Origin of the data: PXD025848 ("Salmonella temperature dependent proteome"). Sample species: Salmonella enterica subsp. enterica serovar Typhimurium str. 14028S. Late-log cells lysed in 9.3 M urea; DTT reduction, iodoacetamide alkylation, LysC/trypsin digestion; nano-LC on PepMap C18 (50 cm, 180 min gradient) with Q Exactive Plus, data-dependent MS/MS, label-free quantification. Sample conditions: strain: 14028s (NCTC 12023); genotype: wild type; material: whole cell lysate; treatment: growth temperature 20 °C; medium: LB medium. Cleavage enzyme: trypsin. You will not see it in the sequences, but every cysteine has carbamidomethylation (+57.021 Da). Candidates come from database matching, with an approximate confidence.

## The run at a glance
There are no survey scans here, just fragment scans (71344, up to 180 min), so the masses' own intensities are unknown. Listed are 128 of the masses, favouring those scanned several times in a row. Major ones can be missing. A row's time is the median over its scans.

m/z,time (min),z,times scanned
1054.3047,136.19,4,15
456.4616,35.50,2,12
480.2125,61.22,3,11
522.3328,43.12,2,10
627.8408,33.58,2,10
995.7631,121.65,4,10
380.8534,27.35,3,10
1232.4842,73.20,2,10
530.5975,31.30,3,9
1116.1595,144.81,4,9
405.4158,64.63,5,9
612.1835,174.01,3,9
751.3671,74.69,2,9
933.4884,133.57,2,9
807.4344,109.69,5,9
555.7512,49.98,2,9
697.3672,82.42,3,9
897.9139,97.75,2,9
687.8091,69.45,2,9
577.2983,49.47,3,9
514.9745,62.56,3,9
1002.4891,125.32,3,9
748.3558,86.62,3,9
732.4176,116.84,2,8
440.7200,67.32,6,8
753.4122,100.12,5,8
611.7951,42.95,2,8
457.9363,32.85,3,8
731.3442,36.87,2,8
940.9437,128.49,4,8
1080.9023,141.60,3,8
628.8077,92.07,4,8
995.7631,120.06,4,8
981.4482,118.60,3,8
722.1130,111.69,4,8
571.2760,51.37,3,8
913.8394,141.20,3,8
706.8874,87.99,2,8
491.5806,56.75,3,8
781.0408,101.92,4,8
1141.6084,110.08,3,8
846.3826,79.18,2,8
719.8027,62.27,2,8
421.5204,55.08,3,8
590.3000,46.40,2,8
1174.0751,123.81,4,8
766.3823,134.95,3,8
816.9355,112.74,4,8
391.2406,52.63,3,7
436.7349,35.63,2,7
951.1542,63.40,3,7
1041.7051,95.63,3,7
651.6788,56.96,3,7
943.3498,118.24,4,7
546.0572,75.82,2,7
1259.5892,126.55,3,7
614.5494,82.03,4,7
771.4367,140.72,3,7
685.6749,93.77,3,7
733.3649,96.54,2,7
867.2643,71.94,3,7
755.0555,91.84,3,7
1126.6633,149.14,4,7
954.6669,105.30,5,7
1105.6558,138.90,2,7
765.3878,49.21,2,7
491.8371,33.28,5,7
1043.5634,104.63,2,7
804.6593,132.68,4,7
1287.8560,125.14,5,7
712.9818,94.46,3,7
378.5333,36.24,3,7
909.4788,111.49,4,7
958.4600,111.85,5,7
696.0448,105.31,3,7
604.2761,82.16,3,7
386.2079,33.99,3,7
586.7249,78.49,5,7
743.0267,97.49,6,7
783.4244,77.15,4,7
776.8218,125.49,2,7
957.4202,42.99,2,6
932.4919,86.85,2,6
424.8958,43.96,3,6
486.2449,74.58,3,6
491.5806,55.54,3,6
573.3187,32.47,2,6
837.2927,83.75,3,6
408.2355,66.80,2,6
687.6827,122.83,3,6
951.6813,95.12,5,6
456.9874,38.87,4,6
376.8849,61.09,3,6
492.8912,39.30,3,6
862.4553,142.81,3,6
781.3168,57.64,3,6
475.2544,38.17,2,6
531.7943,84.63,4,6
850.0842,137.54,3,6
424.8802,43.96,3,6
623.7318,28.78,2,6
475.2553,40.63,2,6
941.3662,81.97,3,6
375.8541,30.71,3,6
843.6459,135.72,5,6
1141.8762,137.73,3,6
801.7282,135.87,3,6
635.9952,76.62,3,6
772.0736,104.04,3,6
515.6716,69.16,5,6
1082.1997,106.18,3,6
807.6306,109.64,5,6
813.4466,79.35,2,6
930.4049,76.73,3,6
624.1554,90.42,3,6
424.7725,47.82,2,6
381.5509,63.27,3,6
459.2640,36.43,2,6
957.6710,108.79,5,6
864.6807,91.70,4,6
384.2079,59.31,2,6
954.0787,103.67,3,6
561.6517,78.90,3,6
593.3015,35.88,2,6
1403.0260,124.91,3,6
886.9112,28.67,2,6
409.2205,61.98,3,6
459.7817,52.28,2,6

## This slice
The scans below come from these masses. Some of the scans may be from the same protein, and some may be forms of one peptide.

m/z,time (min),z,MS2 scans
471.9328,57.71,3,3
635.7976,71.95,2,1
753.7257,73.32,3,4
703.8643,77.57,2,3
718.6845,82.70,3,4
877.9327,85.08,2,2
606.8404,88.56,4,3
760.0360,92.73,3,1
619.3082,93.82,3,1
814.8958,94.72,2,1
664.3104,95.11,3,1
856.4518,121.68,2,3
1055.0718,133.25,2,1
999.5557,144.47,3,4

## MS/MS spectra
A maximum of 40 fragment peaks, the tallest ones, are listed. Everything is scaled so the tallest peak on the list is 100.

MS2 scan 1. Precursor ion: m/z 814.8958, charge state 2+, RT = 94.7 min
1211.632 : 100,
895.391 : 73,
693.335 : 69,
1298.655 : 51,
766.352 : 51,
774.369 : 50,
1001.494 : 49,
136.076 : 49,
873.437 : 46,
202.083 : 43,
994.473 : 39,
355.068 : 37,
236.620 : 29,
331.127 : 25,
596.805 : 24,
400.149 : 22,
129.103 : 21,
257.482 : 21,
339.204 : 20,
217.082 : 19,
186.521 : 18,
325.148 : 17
Annotated peaks:
| m/z | ion |
|---|---|
| 1211.63 | y(10) |
| 1298.66 | y(11) |
| 774.37 | y(6) |
| 1001.49 | y(8) |
| 136.08 | imm(Y) |
| 873.44 | y(7) |
| 202.08 | b(2) |
| 331.13 | b(3) |
| 400.15 | b(4)-H2O |
| 129.10 | y(1)-H2O |
| 339.20 | internal-PLQ |
| 217.08 | internal-SE |
Leading candidate: NSESPLQVYSDVYK
Match probability: 90%
Source protein: N-acetylneuraminate epimerase (nanM, Q8ZQ34)

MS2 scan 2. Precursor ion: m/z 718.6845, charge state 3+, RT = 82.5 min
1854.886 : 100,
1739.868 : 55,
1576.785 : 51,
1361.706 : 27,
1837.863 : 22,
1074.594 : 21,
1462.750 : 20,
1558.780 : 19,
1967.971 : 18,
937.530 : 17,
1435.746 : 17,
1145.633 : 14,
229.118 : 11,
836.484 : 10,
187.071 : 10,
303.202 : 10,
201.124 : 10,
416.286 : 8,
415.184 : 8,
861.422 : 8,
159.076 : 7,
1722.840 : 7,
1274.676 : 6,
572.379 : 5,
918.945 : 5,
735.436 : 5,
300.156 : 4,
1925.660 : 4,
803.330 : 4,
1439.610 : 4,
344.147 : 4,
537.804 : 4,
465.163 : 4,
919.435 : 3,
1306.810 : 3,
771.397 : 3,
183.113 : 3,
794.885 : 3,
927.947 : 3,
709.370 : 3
Annotated peaks:
| m/z | ion |
|---|---|
| 1854.89 | y(17) |
| 1739.87 | y(16) |
| 1576.79 | y(15) |
| 1361.71 | y(13) |
| 1837.86 | y(17)-NH3 |
| 1074.59 | y(10) |
| 1462.75 | y(14) |
| 1558.78 | y(15)-H2O |
| 1967.97 | y(18) |
| 937.53 | y(9) |
| 1145.63 | y(11) |
| 229.12 | internal-DI |
| 836.48 | y(8) |
| 187.07 | b(2) |
| 303.20 | y(3) |
| 201.12 | internal-DI-CO |
| 416.29 | y(4) |
| 415.18 | b(4) |
| 861.42 | y(16)-H2O(2+) |
| 159.08 | a(2) |
| 1722.84 | y(16)-NH3 |
| 1274.68 | y(12) |
| 572.38 | y(6) |
| 918.95 | y(17)-H2O(2+) |
| 735.44 | y(7) |
| 300.16 | b(3) |
| 344.15 | internal-DID |
| 537.80 | y(10)(2+) |
| 919.44 | y(17)-NH3(2+) |
| 927.95 | y(17)(2+) |
Leading candidate: ADIDYNTSEAHTTYGVIGVK
Match probability: 99%
Source protein: Small ribosomal subunit protein uS3 (rpsC, P0A7V6)

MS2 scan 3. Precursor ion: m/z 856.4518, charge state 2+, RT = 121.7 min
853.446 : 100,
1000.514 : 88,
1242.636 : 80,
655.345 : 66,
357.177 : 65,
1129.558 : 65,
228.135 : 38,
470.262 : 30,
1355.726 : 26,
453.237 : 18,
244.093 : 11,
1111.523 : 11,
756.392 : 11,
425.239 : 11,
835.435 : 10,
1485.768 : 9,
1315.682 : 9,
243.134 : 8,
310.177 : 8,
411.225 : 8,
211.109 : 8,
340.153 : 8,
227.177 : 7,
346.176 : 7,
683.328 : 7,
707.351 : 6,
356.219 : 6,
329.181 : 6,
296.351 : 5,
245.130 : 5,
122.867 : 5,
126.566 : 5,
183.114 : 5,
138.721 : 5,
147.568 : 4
Annotated peaks:
| m/z | ion |
|---|---|
| 853.45 | y(7) |
| 1000.51 | y(8) |
| 1242.64 | y(10) |
| 655.35 | y(5) |
| 357.18 | b(3) |
| 1129.56 | y(9) |
| 228.14 | b(2) |
| 470.26 | b(4) |
| 1355.73 | y(11) |
| 453.24 | b(4)-NH3 |
| 244.09 | internal-NE |
| 756.39 | y(6) |
| 835.44 | y(7)-H2O |
| 243.13 | internal-EL |
| 310.18 | y(2) |
| 411.23 | y(3) |
| 211.11 | b(2)-NH3 |
| 340.15 | b(3)-NH3 |
| 227.18 | internal-LL |
| 346.18 | internal-FPT |
| 356.22 | internal-ELL |
| 329.18 | a(3) |
| 245.13 | internal-FP |
Leading candidate: LNELLEFPTPFTYK
Match probability: 99%
Source protein: UPF0250 protein YbeD (ybeD, P67537)

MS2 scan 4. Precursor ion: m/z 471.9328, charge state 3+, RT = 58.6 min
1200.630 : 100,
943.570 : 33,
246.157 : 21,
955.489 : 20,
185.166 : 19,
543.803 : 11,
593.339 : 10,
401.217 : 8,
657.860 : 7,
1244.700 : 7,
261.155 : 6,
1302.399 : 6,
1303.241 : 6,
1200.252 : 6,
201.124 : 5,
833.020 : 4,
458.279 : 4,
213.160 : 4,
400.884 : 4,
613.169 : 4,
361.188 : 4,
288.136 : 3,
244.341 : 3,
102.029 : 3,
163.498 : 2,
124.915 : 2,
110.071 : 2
Annotated peaks:
| m/z | ion |
|---|---|
| 246.16 | y(2) |
| 543.80 | y(11)(2+) |
| 593.34 | y(12)(2+) |
| 657.86 | y(13)(2+) |
| 201.12 | a(2) |
Leading candidate: VEVSGRLGGAEIAR
Match probability: 90%
Source protein: Small ribosomal subunit protein uS3 (rpsC, P0A7V6)

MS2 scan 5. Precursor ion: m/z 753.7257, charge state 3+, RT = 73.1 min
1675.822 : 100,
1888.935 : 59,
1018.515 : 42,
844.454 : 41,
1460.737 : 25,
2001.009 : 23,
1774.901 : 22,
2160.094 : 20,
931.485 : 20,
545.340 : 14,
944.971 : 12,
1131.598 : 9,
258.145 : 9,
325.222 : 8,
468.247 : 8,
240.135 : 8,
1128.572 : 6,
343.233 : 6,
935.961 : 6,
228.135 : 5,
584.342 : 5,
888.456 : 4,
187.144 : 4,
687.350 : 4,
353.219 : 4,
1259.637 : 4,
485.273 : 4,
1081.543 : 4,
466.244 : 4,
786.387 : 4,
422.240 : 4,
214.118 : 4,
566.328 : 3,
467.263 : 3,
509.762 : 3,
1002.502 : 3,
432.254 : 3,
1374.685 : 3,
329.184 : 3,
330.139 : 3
Annotated peaks:
| m/z | ion |
|---|---|
| 1675.82 | y(16) |
| 1888.94 | y(18) |
| 1018.52 | y(9) |
| 844.45 | y(7) |
| 1460.74 | y(14) |
| 1774.90 | y(17) |
| 2160.09 | y(21) |
| 931.49 | y(8) |
| 545.34 | y(4) |
| 944.97 | y(18)(2+) |
| 1131.60 | y(10) |
| 258.15 | b(3) |
| 468.25 | b(5)-NH3 |
| 240.14 | b(3)-H2O |
| 1128.57 | b(12) |
| 935.96 | y(18)-H2O(2+) |
| 228.14 | internal-IN |
| 584.34 | b(6) |
| 687.35 | y(13)(2+) |
| 353.22 | b(4)-H2O |
| 485.27 | b(5) |
| 466.24 | y(8)(2+) |
| 786.39 | y(15)-NH3(2+) |
| 214.12 | internal-NV |
| 566.33 | b(6)-H2O |
| 467.26 | b(5)-H2O |
| 509.76 | y(9)(2+) |
| 432.25 | y(3) |
| 329.18 | internal-TIN |
| 330.14 | internal-QSGG |
Leading candidate: VGTINVSQSGGQISSPSDLREK
Match probability: 99%
Source protein: Secreted protein (STM14_0098, A0A0F6AWL4)

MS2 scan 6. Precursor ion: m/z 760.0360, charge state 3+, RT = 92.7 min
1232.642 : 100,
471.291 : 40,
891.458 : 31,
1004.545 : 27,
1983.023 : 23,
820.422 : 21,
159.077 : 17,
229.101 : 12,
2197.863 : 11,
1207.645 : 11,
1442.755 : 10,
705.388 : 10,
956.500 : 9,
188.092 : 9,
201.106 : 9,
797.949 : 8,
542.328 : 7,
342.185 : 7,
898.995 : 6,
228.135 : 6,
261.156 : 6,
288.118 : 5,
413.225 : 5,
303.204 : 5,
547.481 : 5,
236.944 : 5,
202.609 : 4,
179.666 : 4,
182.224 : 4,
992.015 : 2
Annotated peaks: nothing assigned
Leading candidate: not identified
A peptide near this m/z would explain some peaks: SAEPMLADYAPLNK [z=2] - b(2) 159.08, y(2) 261.16, b(3) 288.12, y(4) 471.29, y(5) 542.33, y(6) 705.39, y(7) 820.42, y(8) 891.46, y(9) 1004.55, y(11) 1232.64

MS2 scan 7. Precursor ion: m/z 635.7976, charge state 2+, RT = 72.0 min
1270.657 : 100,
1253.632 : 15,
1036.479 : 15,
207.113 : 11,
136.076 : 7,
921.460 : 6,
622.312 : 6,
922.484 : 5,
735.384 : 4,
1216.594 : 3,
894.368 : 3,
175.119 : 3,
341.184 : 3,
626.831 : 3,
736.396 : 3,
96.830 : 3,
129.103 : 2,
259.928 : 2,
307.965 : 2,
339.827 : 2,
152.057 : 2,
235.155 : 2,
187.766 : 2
Annotated peaks:
| m/z | ion |
|---|---|
| 1036.48 | y(8) |
| 207.11 | a(2) |
| 136.08 | imm(Y) |
| 921.46 | y(7) |
| 622.31 | y(4) |
| 175.12 | y(1) |
Leading candidate: AYDGEIFYHR
Match probability: 99%
Source protein: Periplasmic protein (STM14_2650, A0A0F6B3K3)

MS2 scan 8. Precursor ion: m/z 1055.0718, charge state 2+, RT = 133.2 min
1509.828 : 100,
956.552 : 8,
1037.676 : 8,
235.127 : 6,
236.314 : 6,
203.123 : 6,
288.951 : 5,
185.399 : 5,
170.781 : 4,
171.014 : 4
Annotated peaks:
| m/z | ion |
|---|---|
| 1509.83 | y(13) |
| 956.55 | y(8) |
| 203.12 | a(2) |
Leading candidate: VMGQALPELVDQVVEVVQR
Match probability: 60%
Source protein: UPF0250 protein YbeD (ybeD, P67537), if the peptide is right

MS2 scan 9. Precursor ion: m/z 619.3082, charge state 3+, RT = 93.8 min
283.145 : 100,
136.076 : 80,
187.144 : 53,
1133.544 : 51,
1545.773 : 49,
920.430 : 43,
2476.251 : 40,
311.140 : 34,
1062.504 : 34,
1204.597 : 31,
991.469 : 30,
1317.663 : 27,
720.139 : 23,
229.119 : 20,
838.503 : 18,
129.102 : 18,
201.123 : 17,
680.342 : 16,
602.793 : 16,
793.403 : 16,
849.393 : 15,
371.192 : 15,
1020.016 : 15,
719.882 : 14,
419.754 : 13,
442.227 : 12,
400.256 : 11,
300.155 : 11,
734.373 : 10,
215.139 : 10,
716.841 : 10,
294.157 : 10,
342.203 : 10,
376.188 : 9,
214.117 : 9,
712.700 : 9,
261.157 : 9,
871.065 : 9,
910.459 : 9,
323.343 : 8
Annotated peaks:
| m/z | ion |
|---|---|
| 283.15 | a(2) |
| 136.08 | imm(Y) |
| 1133.54 | y(11) |
| 1545.77 | y(15) |
| 920.43 | y(8) |
| 311.14 | b(2) |
| 1062.50 | y(10) |
| 991.47 | y(9) |
| 1317.66 | y(13) |
| 229.12 | internal-ID |
| 129.10 | y(1)-H2O |
| 201.12 | internal-ID-CO |
| 602.79 | y(12)(2+) |
| 849.39 | y(7) |
| 371.19 | internal-DIAA |
| 300.16 | internal-DIA |
| 734.37 | y(6) |
| 294.16 | y(5)-H2O(2+) |
| 342.20 | internal-IDI |
| 376.19 | internal-FID |
| 214.12 | internal-AAA |
| 261.16 | y(2) |
Leading candidate: YFIDIAAAAADESEKNK
Match probability: 99%
Source protein: N-acetylneuraminate epimerase (nanM, Q8ZQ34)

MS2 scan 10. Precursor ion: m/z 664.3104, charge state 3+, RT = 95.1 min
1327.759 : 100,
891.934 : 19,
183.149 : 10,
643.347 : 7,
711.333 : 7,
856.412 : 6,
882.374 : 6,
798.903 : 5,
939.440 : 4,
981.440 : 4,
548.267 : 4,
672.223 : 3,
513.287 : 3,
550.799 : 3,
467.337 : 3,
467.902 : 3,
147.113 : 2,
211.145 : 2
Annotated peaks:
| m/z | ion |
|---|---|
| 711.33 | y(6) |
| 882.37 | b(8) |
| 939.44 | y(8) |
| 981.44 | b(9) |
| 548.27 | y(5) |
| 147.11 | y(1) |
Leading candidate: EHGPNFEAVAEVYNDATK
Match probability: 90%
Source protein: Secreted protein (STM14_0098, A0A0F6AWL4)

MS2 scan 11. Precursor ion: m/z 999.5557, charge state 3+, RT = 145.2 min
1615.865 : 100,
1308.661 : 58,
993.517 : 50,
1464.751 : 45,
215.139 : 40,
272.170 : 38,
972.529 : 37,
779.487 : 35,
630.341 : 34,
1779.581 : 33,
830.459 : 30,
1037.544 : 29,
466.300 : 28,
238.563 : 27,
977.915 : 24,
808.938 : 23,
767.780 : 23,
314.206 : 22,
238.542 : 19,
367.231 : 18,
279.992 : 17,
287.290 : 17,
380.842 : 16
Annotated peaks:
| m/z | ion |
|---|---|
| 1308.66 | y(11) |
| 993.52 | y(8) |
| 1464.75 | y(13) |
| 215.14 | b(2) |
| 272.17 | y(2) |
| 630.34 | y(5) |
| 830.46 | y(7) |
| 466.30 | internal-PVLGV |
| 314.21 | b(3) |
Leading candidate: TLVPVLGVPVQSAALSGVDSLYSIVQMPR
Match probability: 90%
Source protein: N5-carboxyaminoimidazole ribonucleotide mutase (purE, A0A0F6AY19)

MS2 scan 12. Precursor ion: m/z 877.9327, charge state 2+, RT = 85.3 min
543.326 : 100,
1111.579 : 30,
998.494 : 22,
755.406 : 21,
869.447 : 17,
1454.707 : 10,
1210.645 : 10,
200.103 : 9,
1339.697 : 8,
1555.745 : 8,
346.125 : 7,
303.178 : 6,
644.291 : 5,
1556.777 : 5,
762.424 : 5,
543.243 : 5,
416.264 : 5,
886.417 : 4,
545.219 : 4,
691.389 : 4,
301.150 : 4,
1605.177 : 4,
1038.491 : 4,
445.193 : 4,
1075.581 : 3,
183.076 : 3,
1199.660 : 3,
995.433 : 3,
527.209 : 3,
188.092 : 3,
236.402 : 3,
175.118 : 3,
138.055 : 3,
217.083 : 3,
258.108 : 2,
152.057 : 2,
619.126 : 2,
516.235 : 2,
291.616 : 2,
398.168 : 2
Annotated peaks:
| m/z | ion |
|---|---|
| 543.33 | y(5) |
| 1111.58 | y(10) |
| 998.49 | y(9) |
| 755.41 | y(7) |
| 869.45 | y(8) |
| 1454.71 | y(13) |
| 1210.65 | y(11) |
| 200.10 | b(2) |
| 1339.70 | y(12) |
| 1555.75 | y(14) |
| 346.13 | internal-TDE |
| 644.29 | b(6) |
| 886.42 | b(8) |
| 545.22 | b(5) |
| 301.15 | b(3) |
| 445.19 | internal-TDEV |
| 183.08 | b(2)-NH3 |
| 527.21 | b(5)-H2O |
| 217.08 | internal-TD |
| 398.17 | b(4)-H2O |
Leading candidate: AQTDEVLENPDPRGTL
Match probability: 99%
Source protein: N5-carboxyaminoimidazole ribonucleotide mutase (purE, A0A0F6AY19)

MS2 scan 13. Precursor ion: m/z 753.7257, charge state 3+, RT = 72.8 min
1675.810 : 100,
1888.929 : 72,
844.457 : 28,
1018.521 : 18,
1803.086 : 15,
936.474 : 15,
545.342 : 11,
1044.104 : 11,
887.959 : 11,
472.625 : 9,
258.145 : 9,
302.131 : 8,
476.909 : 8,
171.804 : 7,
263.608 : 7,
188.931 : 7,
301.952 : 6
The same precursor as scan 5 and at about the same time. The peaks in common include scan 5's b(3), y(4), y(7), y(9), y(16) and y(18).
Annotated peaks:
| m/z | ion |
|---|---|
| 1675.81 | y(16) |
| 1888.93 | y(18) |
| 844.46 | y(7) |
| 1018.52 | y(9) |
| 936.47 | y(18)-NH3(2+) |
| 545.34 | y(4) |
| 887.96 | y(17)(2+) |
| 258.15 | b(3) |
Leading candidate: VGTINVSQSGGQISSPSDLREK
Match probability: 90%
Source protein: Secreted protein (STM14_0098, A0A0F6AWL4)

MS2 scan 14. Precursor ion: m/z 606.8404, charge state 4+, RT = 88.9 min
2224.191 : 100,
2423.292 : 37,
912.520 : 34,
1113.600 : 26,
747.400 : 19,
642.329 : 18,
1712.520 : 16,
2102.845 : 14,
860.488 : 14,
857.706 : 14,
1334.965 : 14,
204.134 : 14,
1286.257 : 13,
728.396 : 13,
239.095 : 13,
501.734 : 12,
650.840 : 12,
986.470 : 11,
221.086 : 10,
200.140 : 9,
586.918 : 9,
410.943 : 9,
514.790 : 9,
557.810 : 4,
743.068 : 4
Annotated peaks: nothing assigned
Leading candidate: not identified

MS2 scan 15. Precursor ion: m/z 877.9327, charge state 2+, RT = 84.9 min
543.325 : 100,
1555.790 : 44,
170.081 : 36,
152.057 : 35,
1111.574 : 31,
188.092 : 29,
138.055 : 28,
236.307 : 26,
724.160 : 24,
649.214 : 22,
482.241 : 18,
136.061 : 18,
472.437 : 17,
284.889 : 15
Annotated peaks:
| m/z | ion |
|---|---|
| 543.33 | y(5) |
| 1555.79 | y(14) |
| 1111.57 | y(10) |
Leading candidate: AQTDEVLENPDPRGTL
Match probability: 60%
Source protein: N5-carboxyaminoimidazole ribonucleotide mutase (purE, A0A0F6AY19), if the peptide is right

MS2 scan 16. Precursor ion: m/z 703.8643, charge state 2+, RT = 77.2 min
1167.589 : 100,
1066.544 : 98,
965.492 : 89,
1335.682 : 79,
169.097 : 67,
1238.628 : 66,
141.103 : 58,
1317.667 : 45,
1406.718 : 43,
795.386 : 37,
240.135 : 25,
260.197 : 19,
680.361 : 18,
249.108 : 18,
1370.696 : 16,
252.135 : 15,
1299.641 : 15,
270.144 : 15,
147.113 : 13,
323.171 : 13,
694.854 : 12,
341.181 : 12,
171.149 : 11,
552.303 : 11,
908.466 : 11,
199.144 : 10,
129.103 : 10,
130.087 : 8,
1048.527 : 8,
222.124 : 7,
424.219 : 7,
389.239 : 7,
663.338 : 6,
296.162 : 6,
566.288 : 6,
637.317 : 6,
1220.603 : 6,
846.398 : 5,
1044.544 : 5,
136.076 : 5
Annotated peaks:
| m/z | ion |
|---|---|
| 1167.59 | y(10) |
| 1066.54 | y(9) |
| 965.49 | y(8) |
| 1335.68 | y(12) |
| 169.10 | b(2) |
| 1238.63 | y(11) |
| 141.10 | a(2) |
| 1317.67 | y(12)-H2O |
| 1406.72 | p |
| 795.39 | y(6) |
| 240.14 | b(3) |
| 260.20 | y(2) |
| 680.36 | y(5) |
| 252.14 | internal-PAT-H2O |
| 270.14 | internal-PAT |
| 147.11 | y(1) |
| 323.17 | b(4)-H2O |
| 694.85 | p-H2O(2+) |
| 341.18 | b(4) |
| 552.30 | y(4) |
| 908.47 | y(7) |
| 129.10 | y(1)-H2O |
| 130.09 | y(1)-NH3 |
| 1048.53 | y(9)-H2O |
| 222.12 | b(3)-H2O |
| 424.22 | b(5)-H2O |
| 389.24 | y(3) |
| 663.34 | y(5)-NH3 |
| 136.08 | imm(Y) |
Leading candidate: APATTGIDQYELK
Match probability: 99%
Source protein: Periplasmic protein (STM14_2650, A0A0F6B3K3)

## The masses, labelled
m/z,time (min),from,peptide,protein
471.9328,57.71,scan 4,VEVSGRLGGAEIAR,rpsC
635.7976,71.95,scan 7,AYDGEIFYHR,Periplasmic protein (A0A0F6B3K3)
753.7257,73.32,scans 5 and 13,VGTINVSQSGGQISSPSDLREK,Secreted protein (A0A0F6AWL4)
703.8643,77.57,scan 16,APATTGIDQYELK,Periplasmic protein (A0A0F6B3K3)
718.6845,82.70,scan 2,ADIDYNTSEAHTTYGVIGVK,rpsC
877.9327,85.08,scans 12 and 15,AQTDEVLENPDPRGTL,purE
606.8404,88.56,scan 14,unknown,-
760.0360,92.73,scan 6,unknown,-
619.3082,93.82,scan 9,YFIDIAAAAADESEKNK,nanM
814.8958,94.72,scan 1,NSESPLQVYSDVYK,nanM
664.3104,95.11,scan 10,EHGPNFEAVAEVYNDATK,Secreted protein (A0A0F6AWL4)
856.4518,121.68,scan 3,LNELLEFPTPFTYK,ybeD
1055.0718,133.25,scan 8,VMGQALPELVDQVVEVVQR (uncertain),"ybeD, if the peptide is right"
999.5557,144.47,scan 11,TLVPVLGVPVQSAALSGVDSLYSIVQMPR,purE

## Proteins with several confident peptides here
- Scans 1 and 9: 2 peptides of N-acetylneuraminate epimerase (nanM, Q8ZQ34). These scans cover residues 108-121 and 167-183 of its 386 residues.
- Scans 2 and 4: 2 peptides of Small ribosomal subunit protein uS3 (rpsC, P0A7V6). These scans cover residues 151-164 and 180-199 of its 233 residues.
- Scans 5, 10 and 13: 2 peptides of Secreted protein (STM14_0098, A0A0F6AWL4). These scans cover residues 38-59 and 79-96 of its 96 residues.
- Scans 7 and 16: 2 peptides of Periplasmic protein (STM14_2650, A0A0F6B3K3). These scans cover residues 20-32 and 95-104 of its 104 residues.
- Scans 11 and 12: 2 peptides of N5-carboxyaminoimidazole ribonucleotide mutase (purE, A0A0F6AY19). These scans cover residues 84-112 and 154-169 of its 169 residues. Scan 15 may belong here too.